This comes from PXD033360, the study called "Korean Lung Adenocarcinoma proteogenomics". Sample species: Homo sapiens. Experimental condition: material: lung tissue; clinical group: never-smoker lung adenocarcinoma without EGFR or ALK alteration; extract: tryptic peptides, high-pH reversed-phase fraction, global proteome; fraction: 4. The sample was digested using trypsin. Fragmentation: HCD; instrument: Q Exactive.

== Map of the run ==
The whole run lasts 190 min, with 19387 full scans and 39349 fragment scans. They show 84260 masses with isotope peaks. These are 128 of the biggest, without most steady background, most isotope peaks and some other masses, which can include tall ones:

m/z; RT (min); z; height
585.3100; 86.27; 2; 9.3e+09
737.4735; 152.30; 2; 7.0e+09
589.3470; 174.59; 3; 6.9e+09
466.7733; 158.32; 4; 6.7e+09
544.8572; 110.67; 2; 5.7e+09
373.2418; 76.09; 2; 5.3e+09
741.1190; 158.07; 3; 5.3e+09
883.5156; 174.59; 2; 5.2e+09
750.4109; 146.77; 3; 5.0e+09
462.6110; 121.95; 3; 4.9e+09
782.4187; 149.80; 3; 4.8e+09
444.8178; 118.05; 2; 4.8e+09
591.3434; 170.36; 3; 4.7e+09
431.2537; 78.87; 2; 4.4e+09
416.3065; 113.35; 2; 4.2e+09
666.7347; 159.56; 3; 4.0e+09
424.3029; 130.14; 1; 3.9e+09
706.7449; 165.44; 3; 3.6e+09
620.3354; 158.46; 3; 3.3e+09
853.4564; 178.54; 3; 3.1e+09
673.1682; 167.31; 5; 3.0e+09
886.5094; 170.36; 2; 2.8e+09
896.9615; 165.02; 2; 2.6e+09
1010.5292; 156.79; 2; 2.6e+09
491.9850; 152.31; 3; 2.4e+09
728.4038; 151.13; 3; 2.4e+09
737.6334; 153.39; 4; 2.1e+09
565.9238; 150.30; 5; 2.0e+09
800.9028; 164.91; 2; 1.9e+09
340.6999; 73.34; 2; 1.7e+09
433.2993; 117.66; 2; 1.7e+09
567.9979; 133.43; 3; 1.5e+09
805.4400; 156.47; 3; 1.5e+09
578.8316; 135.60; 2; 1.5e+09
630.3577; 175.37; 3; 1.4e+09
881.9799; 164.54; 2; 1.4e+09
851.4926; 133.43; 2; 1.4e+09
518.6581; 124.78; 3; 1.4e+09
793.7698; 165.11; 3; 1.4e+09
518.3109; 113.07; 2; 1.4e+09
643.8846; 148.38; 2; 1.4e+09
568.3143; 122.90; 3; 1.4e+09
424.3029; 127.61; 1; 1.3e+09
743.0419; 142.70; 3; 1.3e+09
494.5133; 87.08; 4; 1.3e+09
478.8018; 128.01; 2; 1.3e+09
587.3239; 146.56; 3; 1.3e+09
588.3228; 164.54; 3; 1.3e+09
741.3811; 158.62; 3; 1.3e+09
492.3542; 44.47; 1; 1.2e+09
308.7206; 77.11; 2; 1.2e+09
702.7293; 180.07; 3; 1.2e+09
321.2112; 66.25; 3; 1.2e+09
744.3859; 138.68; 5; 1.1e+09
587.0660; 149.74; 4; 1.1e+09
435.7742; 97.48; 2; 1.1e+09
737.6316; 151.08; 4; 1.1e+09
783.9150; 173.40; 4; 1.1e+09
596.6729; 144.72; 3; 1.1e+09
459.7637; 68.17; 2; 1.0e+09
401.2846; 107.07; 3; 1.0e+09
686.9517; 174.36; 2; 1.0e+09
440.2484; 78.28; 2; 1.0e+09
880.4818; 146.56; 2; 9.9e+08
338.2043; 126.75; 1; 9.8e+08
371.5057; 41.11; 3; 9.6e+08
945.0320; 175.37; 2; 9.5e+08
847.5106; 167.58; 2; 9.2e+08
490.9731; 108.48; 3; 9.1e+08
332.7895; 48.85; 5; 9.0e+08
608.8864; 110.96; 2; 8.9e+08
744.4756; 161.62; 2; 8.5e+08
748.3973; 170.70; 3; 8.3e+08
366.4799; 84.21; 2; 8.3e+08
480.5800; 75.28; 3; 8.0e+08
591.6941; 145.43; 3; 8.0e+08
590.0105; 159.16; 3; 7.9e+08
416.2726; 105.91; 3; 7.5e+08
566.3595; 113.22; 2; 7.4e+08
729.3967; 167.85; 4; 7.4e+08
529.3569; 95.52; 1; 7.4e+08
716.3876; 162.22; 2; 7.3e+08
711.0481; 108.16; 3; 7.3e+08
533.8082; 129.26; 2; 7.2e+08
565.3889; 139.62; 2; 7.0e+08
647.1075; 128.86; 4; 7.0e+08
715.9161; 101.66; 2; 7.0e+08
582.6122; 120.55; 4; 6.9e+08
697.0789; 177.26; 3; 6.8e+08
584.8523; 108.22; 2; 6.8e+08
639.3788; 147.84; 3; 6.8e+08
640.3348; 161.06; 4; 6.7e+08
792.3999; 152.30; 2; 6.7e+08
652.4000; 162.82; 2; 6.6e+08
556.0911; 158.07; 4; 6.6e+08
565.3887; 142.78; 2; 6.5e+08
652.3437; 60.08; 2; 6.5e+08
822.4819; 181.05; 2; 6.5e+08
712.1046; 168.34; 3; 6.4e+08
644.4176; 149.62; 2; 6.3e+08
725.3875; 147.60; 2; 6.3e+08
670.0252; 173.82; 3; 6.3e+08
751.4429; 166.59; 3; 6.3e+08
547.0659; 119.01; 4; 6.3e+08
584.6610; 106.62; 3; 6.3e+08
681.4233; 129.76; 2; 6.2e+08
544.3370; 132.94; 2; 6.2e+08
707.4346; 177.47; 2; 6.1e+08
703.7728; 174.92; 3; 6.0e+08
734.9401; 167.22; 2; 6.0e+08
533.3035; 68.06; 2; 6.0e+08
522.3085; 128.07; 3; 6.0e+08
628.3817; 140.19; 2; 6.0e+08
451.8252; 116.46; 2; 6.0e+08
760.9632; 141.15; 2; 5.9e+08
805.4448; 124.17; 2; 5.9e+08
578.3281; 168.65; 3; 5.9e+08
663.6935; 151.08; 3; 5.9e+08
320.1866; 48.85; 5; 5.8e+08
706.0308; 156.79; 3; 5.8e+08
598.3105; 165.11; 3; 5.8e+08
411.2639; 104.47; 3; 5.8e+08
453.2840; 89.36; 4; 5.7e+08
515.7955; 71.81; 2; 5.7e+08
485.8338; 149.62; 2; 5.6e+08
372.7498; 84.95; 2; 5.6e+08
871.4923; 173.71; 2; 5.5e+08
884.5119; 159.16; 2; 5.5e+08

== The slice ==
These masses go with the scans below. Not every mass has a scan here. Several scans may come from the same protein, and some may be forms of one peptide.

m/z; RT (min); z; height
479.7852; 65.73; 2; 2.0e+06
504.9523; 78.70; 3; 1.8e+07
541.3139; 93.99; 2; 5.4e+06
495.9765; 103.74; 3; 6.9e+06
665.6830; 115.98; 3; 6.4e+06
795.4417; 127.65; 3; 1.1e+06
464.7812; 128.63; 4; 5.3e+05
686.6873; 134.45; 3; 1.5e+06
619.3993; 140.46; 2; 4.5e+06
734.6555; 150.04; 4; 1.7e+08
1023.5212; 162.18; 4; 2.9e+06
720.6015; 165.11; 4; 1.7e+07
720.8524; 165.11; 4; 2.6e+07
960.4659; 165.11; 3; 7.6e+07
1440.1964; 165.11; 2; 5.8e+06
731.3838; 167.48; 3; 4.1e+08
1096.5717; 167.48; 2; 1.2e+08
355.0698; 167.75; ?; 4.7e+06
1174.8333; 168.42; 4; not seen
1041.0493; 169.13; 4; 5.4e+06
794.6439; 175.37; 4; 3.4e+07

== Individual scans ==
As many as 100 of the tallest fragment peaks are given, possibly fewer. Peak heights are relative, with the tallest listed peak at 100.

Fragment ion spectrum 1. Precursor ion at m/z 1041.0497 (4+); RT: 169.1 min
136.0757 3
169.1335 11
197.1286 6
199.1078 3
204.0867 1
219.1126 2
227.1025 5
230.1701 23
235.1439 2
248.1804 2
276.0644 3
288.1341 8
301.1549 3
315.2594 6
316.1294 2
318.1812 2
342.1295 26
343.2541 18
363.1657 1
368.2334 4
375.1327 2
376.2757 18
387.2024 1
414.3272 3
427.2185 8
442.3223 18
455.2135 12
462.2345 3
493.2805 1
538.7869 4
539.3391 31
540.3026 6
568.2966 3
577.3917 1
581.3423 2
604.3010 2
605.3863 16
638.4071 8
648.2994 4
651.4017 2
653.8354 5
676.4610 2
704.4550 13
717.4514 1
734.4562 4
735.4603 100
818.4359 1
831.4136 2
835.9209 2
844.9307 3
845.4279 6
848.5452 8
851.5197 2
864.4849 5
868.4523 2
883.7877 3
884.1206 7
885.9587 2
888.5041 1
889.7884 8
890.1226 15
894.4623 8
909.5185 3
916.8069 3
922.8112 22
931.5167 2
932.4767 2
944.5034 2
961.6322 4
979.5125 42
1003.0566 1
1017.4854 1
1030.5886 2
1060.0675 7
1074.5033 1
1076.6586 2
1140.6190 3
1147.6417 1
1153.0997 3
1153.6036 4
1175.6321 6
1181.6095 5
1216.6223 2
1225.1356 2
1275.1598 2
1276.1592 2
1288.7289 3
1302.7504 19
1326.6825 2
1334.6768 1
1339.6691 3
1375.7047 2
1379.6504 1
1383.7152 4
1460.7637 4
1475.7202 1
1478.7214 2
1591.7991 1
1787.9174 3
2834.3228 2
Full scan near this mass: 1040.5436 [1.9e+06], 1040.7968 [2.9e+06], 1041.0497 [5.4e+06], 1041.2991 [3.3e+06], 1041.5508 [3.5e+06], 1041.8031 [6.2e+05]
First choice: (+229.16)-LVYVC(+57.02)DPVLGDK(+229.16)WDGEGSM(+15.99)YVPEDLLPVYK(+229.16) via the M+1 peak
Conf.: firm
Explained peaks:
| m/z | ion |
|---|---|
| 136.0757 | imm(Y) |
| 169.1335 | int. PV-CO |
| 197.1286 | int. PV |
| 199.1078 | int. PE-CO |
| 227.1025 | int. PE |
| 230.1701 | intact tag |
| 276.0644 | int. C(+57.02)D |
| 315.2594 | a1 |
| 342.1295 | int. PED |
| 343.2541 | b1 |
| 368.2334 | y4^2 |
| 375.1327 | int. VC(+57.02)D |
| 376.2757 | y1 |
| 414.3272 | a2 |
| 442.3223 | b2 |
| 455.2135 | int. PEDL |
| 539.3391 | y2 |
| 568.2966 | int. PEDLL |
| 577.3917 | a3 |
| 605.3863 | b3 |
| 638.4071 | y3 |
| 676.4610 | a4 |
| 704.4550 | b4 |
| 717.4514 | y4-H2O |
| 735.4603 | y4 |
| 848.5452 | y5 |
| 864.4849 | b5 |
| 909.5185 | b12^2 |
| 961.6322 | y6 |
| 979.5125 | b6 |
| 1060.0675 | b14^2 |
| 1076.6586 | y7 |
| 1147.6417 | a8 |
| 1153.0997 | b16^2 |
| 1153.6036 | b16^2 isotope |
| 1175.6321 | b8 |
| 1181.6095 | b17^2 |
| 1216.6223 | b18-NH3^2 |
| 1225.1356 | b18^2 |
| 1288.7289 | b9 |
| 1302.7504 | y9 |
| 1460.7637 | b11 |

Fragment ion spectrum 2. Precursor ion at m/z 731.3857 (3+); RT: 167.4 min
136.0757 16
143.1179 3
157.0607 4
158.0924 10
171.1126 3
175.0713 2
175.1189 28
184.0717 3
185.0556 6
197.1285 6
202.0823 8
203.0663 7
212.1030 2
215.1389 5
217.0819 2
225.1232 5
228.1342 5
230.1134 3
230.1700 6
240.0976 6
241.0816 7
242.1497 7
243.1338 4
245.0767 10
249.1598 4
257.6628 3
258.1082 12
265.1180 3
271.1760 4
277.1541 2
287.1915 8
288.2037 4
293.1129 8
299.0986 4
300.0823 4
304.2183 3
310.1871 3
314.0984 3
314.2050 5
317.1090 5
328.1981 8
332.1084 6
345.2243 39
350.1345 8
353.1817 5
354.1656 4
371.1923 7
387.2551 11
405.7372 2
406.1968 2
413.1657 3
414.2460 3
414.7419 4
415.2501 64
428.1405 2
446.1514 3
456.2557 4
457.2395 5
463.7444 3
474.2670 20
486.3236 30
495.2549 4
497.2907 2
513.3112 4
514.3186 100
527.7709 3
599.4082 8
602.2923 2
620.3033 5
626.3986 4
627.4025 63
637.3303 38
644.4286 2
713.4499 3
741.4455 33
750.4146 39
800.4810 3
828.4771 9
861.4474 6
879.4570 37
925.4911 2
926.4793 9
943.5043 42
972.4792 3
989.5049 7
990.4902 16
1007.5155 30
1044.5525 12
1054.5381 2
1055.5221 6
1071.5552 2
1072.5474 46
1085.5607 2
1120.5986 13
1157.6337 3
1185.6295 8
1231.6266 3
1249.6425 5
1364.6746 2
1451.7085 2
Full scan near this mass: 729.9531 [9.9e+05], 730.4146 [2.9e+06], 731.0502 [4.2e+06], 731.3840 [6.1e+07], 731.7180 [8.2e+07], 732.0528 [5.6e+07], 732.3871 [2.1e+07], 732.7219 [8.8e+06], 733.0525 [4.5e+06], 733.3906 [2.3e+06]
First choice: (+229.16)-GQVLNSDELQELYEGLR
Conf.: firm
Explained peaks:
| m/z | ion |
|---|---|
| 136.0757 | imm(Y) |
| 143.1179 | int. GL-CO |
| 158.0924 | y1-NH3 |
| 171.1126 | int. GL |
| 175.0713 | int. SD-CO |
| 175.1189 | y1 |
| 184.0717 | int. NS-H2O |
| 185.0556 | int. SD-H2O |
| 202.0823 | int. NS |
| 203.0663 | int. SD |
| 215.1389 | int. EL-CO |
| 217.0819 | int. DE-CO |
| 225.1232 | int. EL-H2O |
| 228.1342 | int. QV |
| 230.1134 | int. QE-CO |
| 230.1700 | intact tag |
| 240.0976 | int. QE-H2O |
| 242.1497 | int. LQ |
| 243.1338 | int. EL |
| 245.0767 | int. DE |
| 249.1598 | int. LY-CO |
| 258.1082 | int. QE |
| 265.1180 | int. YE-CO |
| 271.1760 | y2-NH3 |
| 277.1541 | int. LY |
| 287.1915 | b1 |
| 288.2037 | y2 |
| 293.1129 | int. YE |
| 299.0986 | int. NSD-H2O |
| 314.0984 | int. SDE-H2O |
| 317.1090 | int. NSD |
| 328.1981 | y3-NH3 |
| 332.1084 | int. SDE |
| 345.2243 | y3 |
| 350.1345 | int. YEG |
| 353.1817 | int. ELQ-H2O |
| 371.1923 | int. ELQ |
| 387.2551 | a2 |
| 406.1968 | int. ELY |
| 415.2501 | b2 |
| 446.1514 | int. NSDE |
| 456.2557 | y4-H2O |
| 457.2395 | y4-NH3 |
| 474.2670 | y4 |
| 486.3236 | a3 |
| 495.2549 | y8-H2O^2 |
| 497.2907 | b3-NH3 |
| 514.3186 | b3 |
| 599.4082 | a4 |
| 620.3033 | y5-NH3 |
| 627.4025 | b4 |
| 637.3303 | y5 |
| 713.4499 | a5 |
| 741.4455 | b5 |
| 750.4146 | y6 |
| 800.4810 | a6 |
| 828.4771 | b6 |
| 861.4474 | y7-H2O |
| 879.4570 | y7 |
| 925.4911 | b7-H2O |
| 926.4793 | b7-NH3 |
| 943.5043 | b7 |
| 989.5049 | y8-H2O |
| 990.4902 | y8-NH3 |
| 1007.5155 | y8 |
| 1044.5525 | a8 |
| 1054.5381 | b8-H2O |
| 1055.5221 | b8-NH3 |
| 1072.5474 | b8 |
| 1120.5986 | y9 |
| 1157.6337 | a9 |
| 1185.6295 | b9 |
| 1231.6266 | y10-H2O |
| 1249.6425 | y10 |
| 1364.6746 | y11 |
| 1451.7085 | y12 |

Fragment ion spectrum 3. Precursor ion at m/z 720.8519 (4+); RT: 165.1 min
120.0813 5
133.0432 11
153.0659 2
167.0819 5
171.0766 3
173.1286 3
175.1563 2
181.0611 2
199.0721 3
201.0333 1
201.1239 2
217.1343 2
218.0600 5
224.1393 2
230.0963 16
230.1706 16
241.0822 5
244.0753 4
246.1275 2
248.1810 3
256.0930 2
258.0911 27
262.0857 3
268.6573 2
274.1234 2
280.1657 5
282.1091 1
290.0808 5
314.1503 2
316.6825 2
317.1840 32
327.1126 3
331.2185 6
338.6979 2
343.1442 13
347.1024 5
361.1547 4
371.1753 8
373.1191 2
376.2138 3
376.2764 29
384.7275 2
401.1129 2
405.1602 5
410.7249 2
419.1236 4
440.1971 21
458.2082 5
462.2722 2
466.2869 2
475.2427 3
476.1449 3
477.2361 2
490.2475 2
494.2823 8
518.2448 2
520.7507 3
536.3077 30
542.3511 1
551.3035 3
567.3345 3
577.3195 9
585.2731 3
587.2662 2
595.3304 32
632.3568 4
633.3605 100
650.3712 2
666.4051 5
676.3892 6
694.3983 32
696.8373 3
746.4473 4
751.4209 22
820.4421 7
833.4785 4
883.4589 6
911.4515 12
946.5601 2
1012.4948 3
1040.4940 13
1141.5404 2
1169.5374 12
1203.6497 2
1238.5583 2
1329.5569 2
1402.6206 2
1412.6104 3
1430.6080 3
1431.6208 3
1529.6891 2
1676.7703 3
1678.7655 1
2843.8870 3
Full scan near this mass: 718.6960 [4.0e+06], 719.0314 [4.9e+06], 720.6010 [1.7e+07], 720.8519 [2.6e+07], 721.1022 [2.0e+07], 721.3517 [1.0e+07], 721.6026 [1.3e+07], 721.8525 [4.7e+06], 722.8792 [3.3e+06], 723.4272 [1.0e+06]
First choice: (+229.16)-TYTVGC(+57.02)EEC(+57.02)TVFPC(+57.02)LSIPC(+57.02)K(+229.16) via the M+1 peak
Conf.: firm
Explained peaks:
| m/z | ion |
|---|---|
| 120.0813 | imm(F) |
| 133.0432 | imm(C(cam)) |
| 173.1286 | int. TV-CO |
| 201.1239 | int. TV |
| 218.0600 | int. GC(+57.02) |
| 230.0963 | int. PC(+57.02)-CO |
| 230.1706 | intact tag |
| 244.0753 | int. C(+57.02)T-H2O |
| 246.1275 | int. C(+57.02)L-CO |
| 258.0911 | int. PC(+57.02) |
| 262.0857 | int. C(+57.02)T |
| 268.6573 | y2^2 |
| 274.1234 | int. C(+57.02)L |
| 290.0808 | int. C(+57.02)E |
| 317.1840 | y3^2 |
| 331.2185 | b1 |
| 343.1442 | int. C(+57.02)TV-H2O |
| 347.1024 | int. GC(+57.02)E |
| 361.1547 | int. C(+57.02)TV |
| 371.1753 | int. PC(+57.02)L |
| 376.2764 | y1 |
| 401.1129 | int. C(+57.02)EE-H2O |
| 405.1602 | int. FPC(+57.02) |
| 419.1236 | int. C(+57.02)EE |
| 458.2082 | int. PC(+57.02)LS |
| 466.2869 | a2 |
| 476.1449 | int. GC(+57.02)EE |
| 494.2823 | b2 |
| 518.2448 | int. FPC(+57.02)L |
| 536.3077 | y2 |
| 567.3345 | a3 |
| 577.3195 | b3-H2O |
| 595.3304 | b3 |
| 633.3605 | y3 |
| 666.4051 | a4 |
| 676.3892 | b4-H2O |
| 694.3983 | b4 |
| 746.4473 | y4 |
| 751.4209 | b5 |
| 833.4785 | y5 |
| 883.4589 | a6 |
| 911.4515 | b6 |
| 946.5601 | y6 |
| 1012.4948 | a7 |
| 1040.4940 | b7 |
| 1141.5404 | a8 |
| 1169.5374 | b8 |
| 1203.6497 | y8 |
| 1329.5569 | b9 |
| 1402.6206 | a10 |
| 1412.6104 | b10-H2O |
| 1430.6080 | b10 |
| 1431.6208 | b10 isotope |
| 1529.6891 | b11 |

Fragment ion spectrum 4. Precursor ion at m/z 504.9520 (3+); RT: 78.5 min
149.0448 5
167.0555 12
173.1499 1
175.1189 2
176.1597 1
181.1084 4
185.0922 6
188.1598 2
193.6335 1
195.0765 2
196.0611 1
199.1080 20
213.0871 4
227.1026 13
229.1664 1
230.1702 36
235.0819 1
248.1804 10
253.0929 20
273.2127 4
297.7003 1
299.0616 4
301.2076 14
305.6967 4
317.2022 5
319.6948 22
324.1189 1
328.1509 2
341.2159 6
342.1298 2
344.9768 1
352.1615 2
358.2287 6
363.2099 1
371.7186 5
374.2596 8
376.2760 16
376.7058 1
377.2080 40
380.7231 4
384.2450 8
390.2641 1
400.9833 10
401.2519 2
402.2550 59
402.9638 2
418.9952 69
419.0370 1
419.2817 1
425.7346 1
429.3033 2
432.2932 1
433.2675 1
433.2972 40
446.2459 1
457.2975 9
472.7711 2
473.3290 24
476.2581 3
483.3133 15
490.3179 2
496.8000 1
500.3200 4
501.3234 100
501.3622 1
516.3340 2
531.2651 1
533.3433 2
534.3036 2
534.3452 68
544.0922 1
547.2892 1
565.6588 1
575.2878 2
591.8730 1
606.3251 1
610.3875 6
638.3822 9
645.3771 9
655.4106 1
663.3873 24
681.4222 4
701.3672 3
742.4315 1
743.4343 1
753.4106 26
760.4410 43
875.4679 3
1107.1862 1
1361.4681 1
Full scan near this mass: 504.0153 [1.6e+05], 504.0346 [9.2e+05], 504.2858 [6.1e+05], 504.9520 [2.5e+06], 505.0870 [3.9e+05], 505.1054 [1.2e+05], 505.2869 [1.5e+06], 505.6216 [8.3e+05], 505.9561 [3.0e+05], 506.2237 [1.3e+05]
First choice: (+229.16)-ATVHDPETGK(+229.16)
Conf.: firm
Explained peaks:
| m/z | ion |
|---|---|
| 185.0922 | int. DP-CO |
| 199.1080 | int. PE-CO |
| 213.0871 | int. DP |
| 227.1026 | int. PE |
| 230.1702 | intact tag |
| 253.0929 | int. HD |
| 273.2127 | a1 |
| 301.2076 | b1 |
| 319.6948 | b4^2 |
| 324.1189 | int. DPE-H2O |
| 328.1509 | int. PET |
| 342.1298 | int. DPE |
| 352.1615 | int. VHD |
| 371.7186 | y5-H2O^2 |
| 374.2596 | a2 |
| 376.2760 | y1 |
| 377.2080 | b5^2 |
| 380.7231 | y5^2 |
| 384.2450 | b2-H2O |
| 402.2550 | b2 |
| 425.7346 | b6^2 |
| 433.2972 | y2 |
| 473.3290 | a3 |
| 483.3133 | b3-H2O |
| 501.3234 | b3 |
| 516.3340 | y3-H2O |
| 534.3452 | y3 |
| 610.3875 | a4 |
| 638.3822 | b4 |
| 645.3771 | y4-H2O |
| 663.3873 | y4 |
| 742.4315 | y5-H2O |
| 753.4106 | b5 |
| 760.4410 | y5 |
| 875.4679 | y6 |

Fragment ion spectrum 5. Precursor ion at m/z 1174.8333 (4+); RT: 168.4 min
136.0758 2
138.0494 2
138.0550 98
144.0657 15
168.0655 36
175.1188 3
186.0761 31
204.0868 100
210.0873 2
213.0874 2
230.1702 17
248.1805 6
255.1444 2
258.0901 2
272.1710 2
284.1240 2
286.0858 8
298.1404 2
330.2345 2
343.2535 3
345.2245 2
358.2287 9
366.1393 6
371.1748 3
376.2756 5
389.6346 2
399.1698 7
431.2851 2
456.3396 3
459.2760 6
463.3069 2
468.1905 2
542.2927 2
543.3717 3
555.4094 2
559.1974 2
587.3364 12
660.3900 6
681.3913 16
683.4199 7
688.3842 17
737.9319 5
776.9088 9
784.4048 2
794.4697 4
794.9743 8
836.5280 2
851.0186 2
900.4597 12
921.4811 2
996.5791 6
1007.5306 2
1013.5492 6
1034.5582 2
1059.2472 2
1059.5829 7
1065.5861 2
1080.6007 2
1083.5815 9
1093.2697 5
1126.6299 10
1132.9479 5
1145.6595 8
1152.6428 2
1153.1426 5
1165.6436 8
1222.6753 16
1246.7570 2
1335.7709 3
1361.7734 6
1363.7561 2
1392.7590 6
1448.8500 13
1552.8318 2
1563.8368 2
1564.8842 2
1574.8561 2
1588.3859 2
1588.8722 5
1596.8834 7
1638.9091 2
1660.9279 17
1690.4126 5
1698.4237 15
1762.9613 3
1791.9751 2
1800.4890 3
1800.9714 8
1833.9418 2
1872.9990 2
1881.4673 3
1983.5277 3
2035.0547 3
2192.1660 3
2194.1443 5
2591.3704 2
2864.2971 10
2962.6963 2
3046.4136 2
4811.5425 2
First choice: (+229.16)-LSLHRPALEDLLLGSEAN(+1501.56)LTC(+57.02)TLTGLR via the M+2 peak
Conf.: good
Explained peaks:
| m/z | ion |
|---|---|
| 138.0550 | ox HexNAc fragment |
| 144.0657 | ox HexNAc fragment |
| 168.0655 | ox HexNAc-2H2O |
| 175.1188 | y1 |
| 186.0761 | ox HexNAc-H2O |
| 204.0868 | ox HexNAc |
| 230.1702 | intact tag |
| 343.2535 | b1 |
| 345.2245 | y3 |
| 366.1393 | ox HexHexNAc |
| 543.3717 | b3 |
| 681.3913 | b10^2 |
| 737.9319 | b11^2 |
| 794.4697 | b12^2 |
| 794.9743 | b12^2 isotope |
| 836.5280 | b5 |
| 851.0186 | b13^2 |
| 921.4811 | y8 |
| 1034.5582 | y9 |
| 1246.7570 | b9 |
| 1361.7734 | b10 |
| 1596.8834 | Y0^2 |
| 1698.4237 | Y1^2 |

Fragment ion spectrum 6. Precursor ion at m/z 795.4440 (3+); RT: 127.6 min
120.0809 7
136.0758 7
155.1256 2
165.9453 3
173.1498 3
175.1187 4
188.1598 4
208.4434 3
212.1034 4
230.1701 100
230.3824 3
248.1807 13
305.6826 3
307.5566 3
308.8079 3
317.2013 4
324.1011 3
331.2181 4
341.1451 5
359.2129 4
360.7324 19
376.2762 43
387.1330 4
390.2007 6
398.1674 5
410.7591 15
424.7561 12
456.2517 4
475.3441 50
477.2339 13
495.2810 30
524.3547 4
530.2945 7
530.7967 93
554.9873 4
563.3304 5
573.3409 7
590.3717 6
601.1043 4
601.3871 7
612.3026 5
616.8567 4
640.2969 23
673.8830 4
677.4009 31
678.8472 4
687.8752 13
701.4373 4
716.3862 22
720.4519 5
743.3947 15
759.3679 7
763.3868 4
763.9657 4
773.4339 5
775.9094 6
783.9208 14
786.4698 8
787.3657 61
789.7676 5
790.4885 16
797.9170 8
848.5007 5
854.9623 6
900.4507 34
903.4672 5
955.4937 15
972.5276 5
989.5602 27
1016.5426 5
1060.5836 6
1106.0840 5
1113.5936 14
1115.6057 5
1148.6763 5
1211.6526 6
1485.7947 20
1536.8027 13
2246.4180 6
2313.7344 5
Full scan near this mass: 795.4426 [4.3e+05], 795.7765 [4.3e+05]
First choice: (+229.16)-C(+57.02)TK(+229.16)PDLSNGYISDVK(+229.16)
Conf.: firm
Explained peaks:
| m/z | ion |
|---|---|
| 136.0758 | imm(Y) |
| 230.1701 | intact tag |
| 376.2762 | y1 |
| 390.2007 | b1 |
| 424.7561 | b3^2 |
| 475.3441 | y2 |
| 530.7967 | b5^2 |
| 573.3409 | y3-NH3 |
| 590.3717 | y3 |
| 677.4009 | y4 |
| 687.8752 | b8^2 |
| 716.3862 | b9^2 |
| 789.7676 | precursor-NH3^3 |
| 790.4885 | y5 |
| 797.9170 | b10^2 |
| 848.5007 | b3 |
| 955.4937 | b13^2 |
| 1060.5836 | b5 |
| 1211.6526 | y9 |
| 1536.8027 | y12 |

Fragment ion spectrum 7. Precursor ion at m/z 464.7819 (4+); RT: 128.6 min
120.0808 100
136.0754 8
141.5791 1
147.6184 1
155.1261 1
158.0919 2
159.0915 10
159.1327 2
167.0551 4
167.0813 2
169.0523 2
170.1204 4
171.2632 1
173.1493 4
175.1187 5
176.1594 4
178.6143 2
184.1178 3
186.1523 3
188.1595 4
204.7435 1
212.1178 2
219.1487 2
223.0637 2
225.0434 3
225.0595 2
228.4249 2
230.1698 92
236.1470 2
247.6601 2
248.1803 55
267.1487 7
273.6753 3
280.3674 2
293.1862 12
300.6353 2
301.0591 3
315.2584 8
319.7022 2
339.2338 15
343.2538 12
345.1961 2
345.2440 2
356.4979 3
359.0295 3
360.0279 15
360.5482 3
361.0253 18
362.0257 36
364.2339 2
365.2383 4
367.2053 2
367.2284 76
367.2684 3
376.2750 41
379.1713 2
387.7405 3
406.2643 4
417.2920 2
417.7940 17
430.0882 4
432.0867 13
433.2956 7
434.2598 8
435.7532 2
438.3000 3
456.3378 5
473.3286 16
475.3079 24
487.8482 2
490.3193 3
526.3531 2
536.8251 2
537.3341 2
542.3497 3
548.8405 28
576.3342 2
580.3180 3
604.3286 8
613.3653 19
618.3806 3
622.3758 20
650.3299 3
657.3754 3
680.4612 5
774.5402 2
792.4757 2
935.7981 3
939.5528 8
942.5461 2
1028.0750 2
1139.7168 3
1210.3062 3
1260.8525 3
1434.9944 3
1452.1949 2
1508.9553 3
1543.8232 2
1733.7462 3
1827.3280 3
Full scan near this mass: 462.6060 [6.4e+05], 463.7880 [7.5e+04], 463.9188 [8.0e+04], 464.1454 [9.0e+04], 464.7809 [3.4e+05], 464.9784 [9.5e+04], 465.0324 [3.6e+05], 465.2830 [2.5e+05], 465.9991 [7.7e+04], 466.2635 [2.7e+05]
First choice: (+229.16)-HVFFFDTK(+229.16)K(+229.16)
Conf.: firm
Explained peaks:
| m/z | ion |
|---|---|
| 120.0808 | imm(F) |
| 184.1178 | b1^2 |
| 230.1698 | intact tag |
| 339.2338 | a1 |
| 367.2284 | b1 |
| 367.2684 | y2^2 |
| 376.2750 | y1 |
| 417.7940 | y3^2 |
| 438.3000 | a2 |
| 475.3079 | y4^2 |
| 548.8405 | y5^2 |
| 613.3653 | b3 |
| 622.3758 | y6^2 |

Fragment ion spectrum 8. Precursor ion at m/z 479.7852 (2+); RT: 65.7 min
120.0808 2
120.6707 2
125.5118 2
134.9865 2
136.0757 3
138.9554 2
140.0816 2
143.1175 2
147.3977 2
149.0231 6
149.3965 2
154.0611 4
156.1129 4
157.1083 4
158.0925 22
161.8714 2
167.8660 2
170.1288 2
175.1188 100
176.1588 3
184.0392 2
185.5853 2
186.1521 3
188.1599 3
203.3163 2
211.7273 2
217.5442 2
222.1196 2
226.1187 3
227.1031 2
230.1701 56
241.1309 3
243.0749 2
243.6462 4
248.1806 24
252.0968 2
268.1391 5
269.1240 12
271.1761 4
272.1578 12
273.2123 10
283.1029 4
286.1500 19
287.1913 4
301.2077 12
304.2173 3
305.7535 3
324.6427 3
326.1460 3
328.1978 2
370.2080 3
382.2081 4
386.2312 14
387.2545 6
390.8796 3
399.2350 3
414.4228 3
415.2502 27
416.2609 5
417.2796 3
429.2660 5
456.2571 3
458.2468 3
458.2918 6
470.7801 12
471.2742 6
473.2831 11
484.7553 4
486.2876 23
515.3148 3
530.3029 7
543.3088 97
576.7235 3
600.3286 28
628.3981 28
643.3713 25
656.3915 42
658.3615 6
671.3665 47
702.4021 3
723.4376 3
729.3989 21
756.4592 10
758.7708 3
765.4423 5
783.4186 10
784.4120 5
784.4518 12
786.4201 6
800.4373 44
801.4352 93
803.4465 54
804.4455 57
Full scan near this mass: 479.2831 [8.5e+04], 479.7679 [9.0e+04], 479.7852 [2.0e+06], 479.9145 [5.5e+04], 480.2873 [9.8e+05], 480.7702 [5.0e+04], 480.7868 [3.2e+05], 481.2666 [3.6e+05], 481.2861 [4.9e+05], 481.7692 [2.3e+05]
First choice: (+229.16)-AQGGGALR
Conf.: good
Alternatives: (+229.16)-GQAGLQR (speculative)
Explained peaks, assuming the first:
| m/z | ion |
|---|---|
| 157.1083 | y1-H2O |
| 158.0925 | y1-NH3 |
| 175.1188 | y1 |
| 230.1701 | intact tag |
| 271.1761 | y2-NH3 |
| 273.2123 | a1 |
| 301.2077 | b1 |
| 399.2350 | y4-NH3 |
| 416.2609 | y4 |
| 429.2660 | b2 |
| 456.2571 | y5-NH3 |
| 458.2918 | a3 |
| 470.7801 | precursor-H2O^2 |
| 471.2742 | precursor-NH3^2 |
| 473.2831 | y5 |
| 486.2876 | b3 |
| 515.3148 | a4 |
| 530.3029 | y6 |
| 543.3088 | b4 |
| 600.3286 | b5 |
| 643.3713 | a6 |
| 658.3615 | y7 |
| 671.3665 | b6 |
| 756.4592 | a7 |
| 784.4518 | b7 |

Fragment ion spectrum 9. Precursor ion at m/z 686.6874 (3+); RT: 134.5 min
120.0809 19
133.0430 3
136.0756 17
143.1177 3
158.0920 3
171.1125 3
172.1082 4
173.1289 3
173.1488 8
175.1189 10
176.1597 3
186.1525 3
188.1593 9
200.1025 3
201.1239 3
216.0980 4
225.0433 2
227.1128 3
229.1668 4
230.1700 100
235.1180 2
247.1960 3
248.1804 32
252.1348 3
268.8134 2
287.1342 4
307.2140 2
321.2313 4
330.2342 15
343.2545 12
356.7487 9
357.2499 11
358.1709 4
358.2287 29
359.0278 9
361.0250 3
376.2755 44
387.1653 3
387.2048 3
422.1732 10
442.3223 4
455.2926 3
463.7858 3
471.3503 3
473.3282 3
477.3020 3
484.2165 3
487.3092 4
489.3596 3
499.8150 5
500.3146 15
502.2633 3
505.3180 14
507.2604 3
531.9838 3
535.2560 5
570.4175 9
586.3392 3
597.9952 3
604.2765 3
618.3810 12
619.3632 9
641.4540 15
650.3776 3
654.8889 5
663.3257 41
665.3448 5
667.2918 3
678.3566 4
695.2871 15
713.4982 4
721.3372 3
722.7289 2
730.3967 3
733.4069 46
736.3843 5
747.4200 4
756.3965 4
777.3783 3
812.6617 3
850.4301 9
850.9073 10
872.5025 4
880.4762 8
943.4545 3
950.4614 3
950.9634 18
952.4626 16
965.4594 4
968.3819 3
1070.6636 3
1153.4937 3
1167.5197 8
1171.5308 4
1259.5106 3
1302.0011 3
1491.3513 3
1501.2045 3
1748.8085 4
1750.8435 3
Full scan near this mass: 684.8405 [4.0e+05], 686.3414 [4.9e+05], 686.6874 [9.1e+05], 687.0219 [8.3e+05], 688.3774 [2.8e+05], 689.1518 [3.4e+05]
First choice: (+229.16)-QFLDFGRDNAC(+57.02)EK(+229.16)
Conf.: firm
Explained peaks:
| m/z | ion |
|---|---|
| 120.0809 | imm(F) |
| 133.0430 | imm(C(cam)) |
| 230.1700 | intact tag |
| 330.2342 | a1 |
| 358.2287 | b1 |
| 376.2755 | y1 |
| 477.3020 | a2 |
| 487.3092 | y2-H2O |
| 505.3180 | y2 |
| 618.3810 | b3 |
| 663.3257 | y9^2 |
| 665.3448 | y3 |
| 733.4069 | b4 |
| 736.3843 | y4 |
| 777.3783 | b11^2 |
| 850.4301 | y5 |
| 850.9073 | y12^2 |
| 880.4762 | b5 |
| 965.4594 | y6 |

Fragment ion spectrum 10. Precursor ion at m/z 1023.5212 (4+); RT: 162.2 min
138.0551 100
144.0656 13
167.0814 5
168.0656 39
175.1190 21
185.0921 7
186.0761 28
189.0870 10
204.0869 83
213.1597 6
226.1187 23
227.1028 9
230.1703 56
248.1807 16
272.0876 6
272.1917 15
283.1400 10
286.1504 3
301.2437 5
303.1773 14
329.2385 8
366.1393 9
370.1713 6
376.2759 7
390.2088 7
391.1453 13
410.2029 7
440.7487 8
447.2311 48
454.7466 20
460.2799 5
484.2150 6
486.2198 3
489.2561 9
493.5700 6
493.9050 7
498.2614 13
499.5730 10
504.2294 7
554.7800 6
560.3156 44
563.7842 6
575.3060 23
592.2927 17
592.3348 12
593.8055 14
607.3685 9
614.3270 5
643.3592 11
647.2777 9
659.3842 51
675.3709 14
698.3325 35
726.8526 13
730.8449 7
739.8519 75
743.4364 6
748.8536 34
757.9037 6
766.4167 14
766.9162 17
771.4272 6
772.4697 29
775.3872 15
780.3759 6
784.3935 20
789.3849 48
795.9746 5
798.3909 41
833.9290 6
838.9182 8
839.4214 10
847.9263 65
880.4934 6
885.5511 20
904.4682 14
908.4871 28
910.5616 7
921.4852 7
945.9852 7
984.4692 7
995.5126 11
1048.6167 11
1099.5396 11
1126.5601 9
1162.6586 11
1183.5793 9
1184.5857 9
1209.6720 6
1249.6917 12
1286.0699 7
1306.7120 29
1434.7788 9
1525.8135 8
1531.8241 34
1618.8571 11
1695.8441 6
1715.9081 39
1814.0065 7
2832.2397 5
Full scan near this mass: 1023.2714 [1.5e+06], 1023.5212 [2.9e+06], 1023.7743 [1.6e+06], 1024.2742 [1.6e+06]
First choice: (+229.16)-VMDM(+15.99)LHSMGPDTVVITSSDLPSPQGSNYLIVLGSQR via the M+1 peak
Conf.: fair
Alternatives: (+229.16)-VMDMLHSM(+15.99)GPDTVVITSSDLPSPQGSNYLIVLGSQR via the M+1 peak (speculative)
Explained peaks, assuming the first:
| m/z | ion |
|---|---|
| 175.1190 | y1 |
| 230.1703 | intact tag |
| 283.1400 | int. PQG |
| 286.1504 | y2-NH3 |
| 301.2437 | a1 |
| 303.1773 | y2 |
| 329.2385 | b1 |
| 370.1713 | int. SPQG |
| 390.2088 | y3 |
| 391.1453 | int. TSSD |
| 410.2029 | int. PSPQ |
| 447.2311 | y4 |
| 460.2799 | b2 |
| 484.2150 | int. PQGSN |
| 560.3156 | y5 |
| 575.3060 | b3 |
| 647.2777 | int. PQGSNY |
| 659.3842 | y6 |
| 757.9037 | y14-NH3^2 |
| 766.4167 | y14^2 |
| 766.9162 | y14^2 isotope |
| 771.4272 | b5-CH4SO |
| 772.4697 | y7 |
| 885.5511 | y8 |
| 908.4871 | b6-CH4SO |
| 995.5126 | b7-CH4SO |
| 1048.6167 | y9 |
| 1126.5601 | b8-CH4SO |
| 1162.6586 | y10 |
| 1183.5793 | b9-CH4SO |
| 1184.5857 | b9-CH4SO isotope |
| 1249.6917 | y11 |
| 1306.7120 | y12 |
| 1434.7788 | y13 |
| 1531.8241 | y14 |
| 1618.8571 | y15 |
| 1715.9081 | y16 |

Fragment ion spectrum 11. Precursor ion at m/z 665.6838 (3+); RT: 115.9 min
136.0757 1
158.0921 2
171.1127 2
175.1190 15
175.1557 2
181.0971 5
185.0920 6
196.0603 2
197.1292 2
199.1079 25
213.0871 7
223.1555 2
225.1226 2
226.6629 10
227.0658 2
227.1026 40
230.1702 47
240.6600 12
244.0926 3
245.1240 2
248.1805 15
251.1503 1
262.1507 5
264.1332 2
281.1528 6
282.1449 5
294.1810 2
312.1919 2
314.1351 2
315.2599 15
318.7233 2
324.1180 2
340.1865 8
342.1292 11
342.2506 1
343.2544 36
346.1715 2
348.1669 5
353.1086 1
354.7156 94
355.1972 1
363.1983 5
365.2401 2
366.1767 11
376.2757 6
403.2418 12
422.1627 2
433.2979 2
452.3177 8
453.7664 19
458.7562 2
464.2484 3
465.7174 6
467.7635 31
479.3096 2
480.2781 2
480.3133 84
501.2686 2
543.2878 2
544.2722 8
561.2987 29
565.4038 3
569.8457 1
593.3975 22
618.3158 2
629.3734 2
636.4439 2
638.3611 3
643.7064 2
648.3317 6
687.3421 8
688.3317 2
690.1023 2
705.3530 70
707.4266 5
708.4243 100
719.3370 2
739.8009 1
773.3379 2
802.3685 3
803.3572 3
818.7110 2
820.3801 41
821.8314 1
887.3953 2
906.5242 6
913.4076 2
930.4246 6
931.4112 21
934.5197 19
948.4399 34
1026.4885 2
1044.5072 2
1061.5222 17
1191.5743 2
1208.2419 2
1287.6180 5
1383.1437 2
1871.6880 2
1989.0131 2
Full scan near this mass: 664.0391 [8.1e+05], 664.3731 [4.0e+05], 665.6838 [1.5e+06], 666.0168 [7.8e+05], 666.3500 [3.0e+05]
First choice: (+229.16)-IHIDPEIQDGSPTTSR
Conf.: firm
Explained peaks:
| m/z | ion |
|---|---|
| 158.0921 | y1-NH3 |
| 171.1127 | int. PT-CO |
| 175.1190 | y1 |
| 181.0971 | int. PT-H2O |
| 185.0920 | int. SP |
| 199.1079 | int. PT |
| 213.0871 | int. DP |
| 223.1555 | int. HI-CO |
| 227.1026 | int. PE |
| 230.1702 | intact tag |
| 240.6600 | b2^2 |
| 244.0926 | int. QD |
| 245.1240 | y2-NH3 |
| 251.1503 | int. HI |
| 262.1507 | y2 |
| 281.1528 | y5^2 |
| 315.2599 | a1 |
| 324.1180 | int. DPE-H2O |
| 340.1865 | int. PEI |
| 342.1292 | int. DPE |
| 343.2544 | b1 |
| 346.1715 | y3-NH3 |
| 354.7156 | b4^2 |
| 363.1983 | y3 |
| 366.1767 | int. HID |
| 403.2418 | b5^2 |
| 452.3177 | a2 |
| 458.7562 | b6-H2O^2 |
| 464.2484 | y4 |
| 465.7174 | y9-H2O^2 |
| 467.7635 | b6^2 |
| 480.3133 | b2 |
| 543.2878 | y5-H2O |
| 544.2722 | y5-NH3 |
| 561.2987 | y5 |
| 565.4038 | a3 |
| 593.3975 | b3 |
| 648.3317 | y6 |
| 687.3421 | y7-H2O |
| 688.3317 | y7-NH3 |
| 705.3530 | y7 |
| 708.4243 | b4 |
| 802.3685 | y8-H2O |
| 803.3572 | y8-NH3 |
| 820.3801 | y8 |
| 906.5242 | a6 |
| 930.4246 | y9-H2O |
| 931.4112 | y9-NH3 |
| 934.5197 | b6 |
| 948.4399 | y9 |
| 1061.5222 | y10 |
| 1287.6180 | y12 |

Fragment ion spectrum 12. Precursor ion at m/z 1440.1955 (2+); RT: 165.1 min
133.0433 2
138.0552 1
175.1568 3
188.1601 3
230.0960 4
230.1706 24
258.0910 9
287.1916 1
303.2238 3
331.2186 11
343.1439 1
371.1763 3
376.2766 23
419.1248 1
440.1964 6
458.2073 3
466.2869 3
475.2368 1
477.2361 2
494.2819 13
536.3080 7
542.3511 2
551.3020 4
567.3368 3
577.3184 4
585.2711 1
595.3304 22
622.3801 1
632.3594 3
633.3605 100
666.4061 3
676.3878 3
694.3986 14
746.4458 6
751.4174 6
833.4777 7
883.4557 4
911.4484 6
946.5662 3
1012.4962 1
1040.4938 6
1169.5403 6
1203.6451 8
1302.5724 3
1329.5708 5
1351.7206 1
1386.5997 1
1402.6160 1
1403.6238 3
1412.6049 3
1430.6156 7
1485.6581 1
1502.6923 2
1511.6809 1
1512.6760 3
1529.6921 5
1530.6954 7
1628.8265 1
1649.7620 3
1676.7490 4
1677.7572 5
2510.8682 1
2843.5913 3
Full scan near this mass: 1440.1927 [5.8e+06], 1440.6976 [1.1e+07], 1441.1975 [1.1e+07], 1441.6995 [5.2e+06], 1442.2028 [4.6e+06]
First choice: (+229.16)-TYTVGC(+57.02)EEC(+57.02)TVFPC(+57.02)LSIPC(+57.02)K(+229.16)
Conf.: firm
Explained peaks:
| m/z | ion |
|---|---|
| 133.0433 | imm(C(cam)) |
| 230.0960 | int. PC(+57.02)-CO |
| 230.1706 | intact tag |
| 258.0910 | int. PC(+57.02) |
| 303.2238 | a1 |
| 331.2186 | b1 |
| 371.1763 | int. PC(+57.02)L |
| 376.2766 | y1 |
| 419.1248 | int. C(+57.02)EE |
| 458.2073 | int. PC(+57.02)LS |
| 466.2869 | a2 |
| 494.2819 | b2 |
| 536.3080 | y2 |
| 567.3368 | a3 |
| 577.3184 | b3-H2O |
| 595.3304 | b3 |
| 633.3605 | y3 |
| 666.4061 | a4 |
| 676.3878 | b4-H2O |
| 694.3986 | b4 |
| 746.4458 | y4 |
| 751.4174 | b5 |
| 833.4777 | y5 |
| 883.4557 | a6 |
| 911.4484 | b6 |
| 946.5662 | y6 |
| 1012.4962 | a7 |
| 1040.4938 | b7 |
| 1169.5403 | b8 |
| 1203.6451 | y8 |
| 1329.5708 | b9 |
| 1402.6160 | a10 |
| 1412.6049 | b10-H2O |
| 1430.6156 | b10 |
| 1511.6809 | b11-H2O |
| 1529.6921 | b11 |
| 1530.6954 | b11 isotope |
| 1676.7490 | b12 |
| 1677.7572 | b12 isotope |

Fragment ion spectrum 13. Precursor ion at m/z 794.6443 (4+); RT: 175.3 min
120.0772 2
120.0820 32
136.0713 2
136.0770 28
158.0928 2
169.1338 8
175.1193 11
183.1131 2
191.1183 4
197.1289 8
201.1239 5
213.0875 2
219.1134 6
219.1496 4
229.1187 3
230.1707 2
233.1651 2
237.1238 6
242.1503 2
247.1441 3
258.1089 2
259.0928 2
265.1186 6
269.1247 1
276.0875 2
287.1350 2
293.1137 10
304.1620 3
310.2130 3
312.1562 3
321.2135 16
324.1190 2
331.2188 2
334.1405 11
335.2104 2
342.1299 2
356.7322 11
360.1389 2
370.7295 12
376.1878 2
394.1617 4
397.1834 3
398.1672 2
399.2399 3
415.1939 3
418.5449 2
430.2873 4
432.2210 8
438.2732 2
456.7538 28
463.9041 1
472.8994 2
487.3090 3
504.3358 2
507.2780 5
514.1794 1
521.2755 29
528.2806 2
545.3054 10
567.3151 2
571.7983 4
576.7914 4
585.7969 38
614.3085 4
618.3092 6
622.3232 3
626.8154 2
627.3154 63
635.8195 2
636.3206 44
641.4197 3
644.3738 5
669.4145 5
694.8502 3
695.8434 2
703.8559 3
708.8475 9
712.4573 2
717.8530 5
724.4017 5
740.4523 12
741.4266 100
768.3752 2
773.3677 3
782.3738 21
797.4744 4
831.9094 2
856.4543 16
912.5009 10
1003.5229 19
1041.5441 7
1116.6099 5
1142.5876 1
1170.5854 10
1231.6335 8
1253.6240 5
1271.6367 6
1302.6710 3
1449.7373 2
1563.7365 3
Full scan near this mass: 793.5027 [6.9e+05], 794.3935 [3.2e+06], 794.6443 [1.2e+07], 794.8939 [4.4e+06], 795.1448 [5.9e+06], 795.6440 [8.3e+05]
First choice: (+229.16)-TVGM(+15.99)VAGDEETYEVFADLFDPVIQER
Conf.: good
Explained peaks:
| m/z | ion |
|---|---|
| 120.0820 | imm(F) |
| 136.0770 | imm(Y) |
| 158.0928 | y1-NH3 |
| 175.1193 | y1 |
| 230.1707 | intact tag |
| 287.1350 | y2-NH3 |
| 304.1620 | y2 |
| 310.2130 | int. PVI |
| 312.1562 | int. DPV |
| 331.2188 | b1 |
| 334.1405 | int. FAD |
| 342.1299 | int. EET-H2O |
| 360.1389 | int. EET |
| 376.1878 | int. EVF |
| 394.1617 | int. ETY |
| 415.1939 | y3-NH3 |
| 430.2873 | b2 |
| 432.2210 | y3 |
| 438.2732 | int. PVIQ |
| 487.3090 | b3 |
| 528.2806 | y4-NH3 |
| 545.3054 | y4 |
| 567.3151 | int. PVIQE |
| 644.3738 | y5 |
| 669.4145 | b5-CH4SO |
| 724.4017 | y6-NH3 |
| 740.4523 | b6-CH4SO |
| 741.4266 | y6 |
| 797.4744 | b7-CH4SO |
| 856.4543 | y7 |
| 912.5009 | b8-CH4SO |
| 1003.5229 | y8 |
| 1041.5441 | b9-CH4SO |
| 1116.6099 | y9 |
| 1170.5854 | b10-CH4SO |
| 1231.6335 | y10 |
| 1271.6367 | b11-CH4SO |
| 1302.6710 | y11 |
| 1449.7373 | y12 |
| 1563.7365 | b13-CH4SO |

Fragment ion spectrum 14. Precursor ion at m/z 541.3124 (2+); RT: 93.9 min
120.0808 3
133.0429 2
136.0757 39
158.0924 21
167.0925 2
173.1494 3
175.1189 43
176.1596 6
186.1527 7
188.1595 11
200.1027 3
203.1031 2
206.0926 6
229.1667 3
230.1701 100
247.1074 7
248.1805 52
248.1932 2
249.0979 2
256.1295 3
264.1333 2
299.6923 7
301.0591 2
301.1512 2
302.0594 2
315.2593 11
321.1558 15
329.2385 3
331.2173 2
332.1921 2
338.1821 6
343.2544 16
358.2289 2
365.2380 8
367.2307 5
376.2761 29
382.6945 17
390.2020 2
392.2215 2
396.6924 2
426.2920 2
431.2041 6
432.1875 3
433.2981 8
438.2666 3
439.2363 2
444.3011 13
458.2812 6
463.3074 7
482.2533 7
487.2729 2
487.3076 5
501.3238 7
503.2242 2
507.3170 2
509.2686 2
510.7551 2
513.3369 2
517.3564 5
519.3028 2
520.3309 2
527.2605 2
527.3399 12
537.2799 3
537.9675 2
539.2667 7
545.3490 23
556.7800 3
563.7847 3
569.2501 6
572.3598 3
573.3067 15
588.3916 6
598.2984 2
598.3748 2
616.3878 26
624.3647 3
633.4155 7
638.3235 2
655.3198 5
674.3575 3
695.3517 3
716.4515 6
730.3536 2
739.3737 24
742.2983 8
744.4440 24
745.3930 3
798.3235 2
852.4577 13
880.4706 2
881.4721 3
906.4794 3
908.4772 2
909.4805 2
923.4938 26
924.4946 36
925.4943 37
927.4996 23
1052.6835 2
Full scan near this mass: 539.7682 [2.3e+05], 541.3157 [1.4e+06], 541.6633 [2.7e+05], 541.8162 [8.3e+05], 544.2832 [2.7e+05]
First choice: (+229.16)-LTTAQYR
Conf.: firm
Explained peaks:
| m/z | ion |
|---|---|
| 136.0757 | imm(Y) |
| 158.0924 | y1-NH3 |
| 175.1189 | y1 |
| 230.1701 | intact tag |
| 301.1512 | int. TAQ |
| 315.2593 | a1 |
| 321.1558 | y2-NH3 |
| 338.1821 | y2 |
| 343.2544 | b1 |
| 426.2920 | b2-H2O |
| 444.3011 | b2 |
| 517.3564 | a3 |
| 527.3399 | b3-H2O |
| 537.2799 | y4 |
| 545.3490 | b3 |
| 588.3916 | a4 |
| 598.3748 | b4-H2O |
| 616.3878 | b4 |
| 638.3235 | y5 |
| 716.4515 | a5 |
| 739.3737 | y6 |
| 744.4440 | b5 |

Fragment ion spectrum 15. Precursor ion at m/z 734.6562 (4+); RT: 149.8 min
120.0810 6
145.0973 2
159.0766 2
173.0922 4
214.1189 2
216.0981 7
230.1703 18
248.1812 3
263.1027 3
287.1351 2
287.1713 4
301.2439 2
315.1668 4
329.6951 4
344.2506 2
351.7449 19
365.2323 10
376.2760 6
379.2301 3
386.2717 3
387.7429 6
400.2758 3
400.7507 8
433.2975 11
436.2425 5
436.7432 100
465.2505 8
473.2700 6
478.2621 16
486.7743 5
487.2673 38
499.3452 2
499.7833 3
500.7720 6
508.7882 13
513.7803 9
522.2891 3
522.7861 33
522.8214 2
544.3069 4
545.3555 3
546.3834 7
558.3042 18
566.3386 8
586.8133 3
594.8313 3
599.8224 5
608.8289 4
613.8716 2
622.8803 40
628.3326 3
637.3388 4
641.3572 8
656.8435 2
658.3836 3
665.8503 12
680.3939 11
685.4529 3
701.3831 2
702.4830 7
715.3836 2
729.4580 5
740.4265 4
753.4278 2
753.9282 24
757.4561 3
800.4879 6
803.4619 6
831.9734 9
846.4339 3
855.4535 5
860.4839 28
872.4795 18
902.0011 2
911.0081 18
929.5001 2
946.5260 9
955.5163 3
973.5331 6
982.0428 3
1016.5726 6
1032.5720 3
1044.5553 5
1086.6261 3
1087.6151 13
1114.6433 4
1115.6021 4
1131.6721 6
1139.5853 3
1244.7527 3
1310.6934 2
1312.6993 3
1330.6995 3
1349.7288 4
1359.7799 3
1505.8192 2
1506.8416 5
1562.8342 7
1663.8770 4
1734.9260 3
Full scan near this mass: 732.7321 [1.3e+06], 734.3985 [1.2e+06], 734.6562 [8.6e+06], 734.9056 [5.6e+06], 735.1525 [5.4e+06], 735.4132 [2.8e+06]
First choice: (+229.16)-RGTGGVDTAATGGVFDISNLDRLGK(+229.16)
Conf.: firm
Explained peaks:
| m/z | ion |
|---|---|
| 120.0810 | imm(F) |
| 145.0973 | int. TA-CO |
| 159.0766 | int. GT |
| 173.0922 | int. TA |
| 214.1189 | int. GGV |
| 216.0981 | int. GTG |
| 230.1703 | intact tag |
| 263.1027 | int. FD |
| 287.1351 | int. ATGG |
| 315.1668 | int. ISN |
| 329.6951 | b5^2 |
| 351.7449 | y4^2 |
| 376.2760 | y1 |
| 379.2301 | b6^2 |
| 386.2717 | b1 |
| 433.2975 | y2 |
| 436.7432 | b7^2 |
| 478.2621 | b8-H2O^2 |
| 487.2673 | b8^2 |
| 513.7803 | b9-H2O^2 |
| 522.7861 | b9^2 |
| 522.8214 | y7^2 |
| 546.3834 | y3 |
| 558.3042 | b10^2 |
| 566.3386 | y8^2 |
| 599.8224 | b11-H2O^2 |
| 608.8289 | b11^2 |
| 613.8716 | y9-H2O^2 |
| 622.8803 | y9^2 |
| 628.3326 | b12-H2O^2 |
| 637.3388 | b12^2 |
| 641.3572 | b5-NH3 |
| 656.8435 | b13-H2O^2 |
| 658.3836 | b5 |
| 665.8503 | b13^2 |
| 680.3939 | y10^2 |
| 685.4529 | y4-NH3 |
| 702.4830 | y4 |
| 715.3836 | b14^2 |
| 729.4580 | a6 |
| 740.4265 | b6-NH3 |
| 753.9282 | y11^2 |
| 757.4561 | b6 |
| 800.4879 | y5-NH3 |
| 803.4619 | y12^2 |
| 831.9734 | y13^2 |
| 846.4339 | b16^2 |
| 855.4535 | b7-NH3 |
| 860.4839 | y14^2 |
| 872.4795 | b7 |
| 902.0011 | y15-H2O^2 |
| 911.0081 | y15^2 |
| 946.5260 | y16^2 |
| 955.5163 | b8-H2O |
| 973.5331 | b8 |
| 982.0428 | y17^2 |
| 1016.5726 | a9 |
| 1032.5720 | y18^2 |
| 1044.5553 | b9 |
| 1114.6433 | y8-NH3 |
| 1115.6021 | b10 |
| 1131.6721 | y8 |
| 1244.7527 | y9 |
| 1330.6995 | b13 |
| 1359.7799 | y10 |
| 1506.8416 | y11 |

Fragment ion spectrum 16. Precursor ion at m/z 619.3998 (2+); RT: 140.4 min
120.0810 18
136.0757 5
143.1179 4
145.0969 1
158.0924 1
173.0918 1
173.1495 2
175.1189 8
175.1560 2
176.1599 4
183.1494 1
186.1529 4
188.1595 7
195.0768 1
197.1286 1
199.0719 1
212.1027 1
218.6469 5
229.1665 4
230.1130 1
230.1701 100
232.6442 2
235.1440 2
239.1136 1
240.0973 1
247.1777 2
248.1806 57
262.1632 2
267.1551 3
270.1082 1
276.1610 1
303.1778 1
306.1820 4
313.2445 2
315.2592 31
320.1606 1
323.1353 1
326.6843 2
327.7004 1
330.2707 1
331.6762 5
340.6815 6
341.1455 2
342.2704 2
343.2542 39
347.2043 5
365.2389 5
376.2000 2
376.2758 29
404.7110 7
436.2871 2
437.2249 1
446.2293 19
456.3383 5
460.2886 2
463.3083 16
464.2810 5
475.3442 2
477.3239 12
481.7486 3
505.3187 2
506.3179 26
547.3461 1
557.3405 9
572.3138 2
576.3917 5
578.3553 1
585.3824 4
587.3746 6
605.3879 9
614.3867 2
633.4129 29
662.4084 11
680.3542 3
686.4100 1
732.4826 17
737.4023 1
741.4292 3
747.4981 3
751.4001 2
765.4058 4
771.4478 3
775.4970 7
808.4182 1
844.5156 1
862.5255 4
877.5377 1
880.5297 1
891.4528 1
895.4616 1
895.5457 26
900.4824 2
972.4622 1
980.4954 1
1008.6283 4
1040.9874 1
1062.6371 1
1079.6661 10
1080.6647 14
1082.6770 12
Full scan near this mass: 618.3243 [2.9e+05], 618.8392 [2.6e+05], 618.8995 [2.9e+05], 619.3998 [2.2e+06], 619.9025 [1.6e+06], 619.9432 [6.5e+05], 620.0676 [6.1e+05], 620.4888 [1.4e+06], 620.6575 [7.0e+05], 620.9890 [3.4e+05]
First choice: (+229.16)-IYVGLSK(+229.16)
Conf.: firm
Explained peaks:
| m/z | ion |
|---|---|
| 136.0757 | imm(Y) |
| 230.1701 | intact tag |
| 315.2592 | a1 |
| 320.1606 | int. YVG |
| 343.2542 | b1 |
| 376.2758 | y1 |
| 463.3083 | y2 |
| 506.3179 | b2 |
| 576.3917 | y3 |
| 587.3746 | b3-H2O |
| 605.3879 | b3 |
| 633.4129 | y4 |
| 662.4084 | b4 |
| 732.4826 | y5 |
| 747.4981 | a5 |
| 775.4970 | b5 |
| 844.5156 | b6-H2O |
| 862.5255 | b6 |
| 877.5377 | y6-H2O |
| 895.5457 | y6 |

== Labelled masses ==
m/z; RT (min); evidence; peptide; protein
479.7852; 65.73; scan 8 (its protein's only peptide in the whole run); (+229.16)-AQGGGALR; PRSS22 (rests on one peptide)
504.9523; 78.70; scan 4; (+229.16)-ATVHDPETGK(+229.16); P4HA1 (or a close relative)
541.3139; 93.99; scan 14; (+229.16)-LTTAQYR; P4HA1 (or a close relative)
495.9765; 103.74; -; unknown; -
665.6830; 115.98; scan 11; (+229.16)-IHIDPEIQDGSPTTSR; PDLIM4
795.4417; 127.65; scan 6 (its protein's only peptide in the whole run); (+229.16)-C(+57.02)TK(+229.16)PDLSNGYISDVK(+229.16); F13B (rests on one peptide)
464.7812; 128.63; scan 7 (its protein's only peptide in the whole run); (+229.16)-HVFFFDTK(+229.16)K(+229.16); UTP11 (rests on one peptide)
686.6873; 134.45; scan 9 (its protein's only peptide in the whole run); (+229.16)-QFLDFGRDNAC(+57.02)EK(+229.16); PDK3 (rests on one peptide)
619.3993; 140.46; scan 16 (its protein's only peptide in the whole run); (+229.16)-IYVGLSK(+229.16); SMARCA5 (rests on one peptide)
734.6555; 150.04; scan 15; (+229.16)-RGTGGVDTAATGGVFDISNLDRLGK(+229.16); CKMT1A
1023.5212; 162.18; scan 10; (+229.16)-VMDM(+15.99)LHSMGPDTVVITSSDLPSPQGSNYLIVLGSQR via the M+1 peak (site uncertain); PDXK
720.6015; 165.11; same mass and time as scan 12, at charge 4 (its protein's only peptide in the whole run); (+229.16)-TYTVGC(+57.02)EEC(+57.02)TVFPC(+57.02)LSIPC(+57.02)K(+229.16); TIMP1 (rests on one peptide)
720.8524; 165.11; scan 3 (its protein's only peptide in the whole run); (+229.16)-TYTVGC(+57.02)EEC(+57.02)TVFPC(+57.02)LSIPC(+57.02)K(+229.16) via the M+1 peak; TIMP1 (rests on one peptide)
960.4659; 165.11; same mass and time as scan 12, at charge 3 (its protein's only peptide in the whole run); (+229.16)-TYTVGC(+57.02)EEC(+57.02)TVFPC(+57.02)LSIPC(+57.02)K(+229.16); TIMP1 (rests on one peptide)
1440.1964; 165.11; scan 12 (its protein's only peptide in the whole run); (+229.16)-TYTVGC(+57.02)EEC(+57.02)TVFPC(+57.02)LSIPC(+57.02)K(+229.16); TIMP1 (rests on one peptide)
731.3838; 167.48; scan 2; (+229.16)-GQVLNSDELQELYEGLR; PDXK
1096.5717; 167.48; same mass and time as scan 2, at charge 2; (+229.16)-GQVLNSDELQELYEGLR; PDXK
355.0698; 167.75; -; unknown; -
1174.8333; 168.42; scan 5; (+229.16)-LSLHRPALEDLLLGSEAN(+1501.56)LTC(+57.02)TLTGLR via the M+2 peak; IGHA1 (or a close relative)
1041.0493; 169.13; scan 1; (+229.16)-LVYVC(+57.02)DPVLGDK(+229.16)WDGEGSM(+15.99)YVPEDLLPVYK(+229.16) via the M+1 peak; PDXK
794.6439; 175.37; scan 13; (+229.16)-TVGM(+15.99)VAGDEETYEVFADLFDPVIQER; CKMT1A

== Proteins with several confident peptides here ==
- Scans 1, 2 and 10: 3 peptides of Pyridoxal kinase (PDXK, O00764). These scans cover residues 54-70, 108-137 and 171-206 of its 312 residues.
- Scans 4 and 14: 2 peptides of Isoform 2 of Prolyl 4-hydroxylase subunit alpha-1 (P4HA1, P13674-2). These scans cover residues 363-379 of its 534 residues. Each could also come from a close relative.
- Scans 13 and 15: 2 peptides of Creatine kinase U-type, mitochondrial (CKMT1A, P12532). These scans cover residues 104-129 and 353-377 of its 417 residues.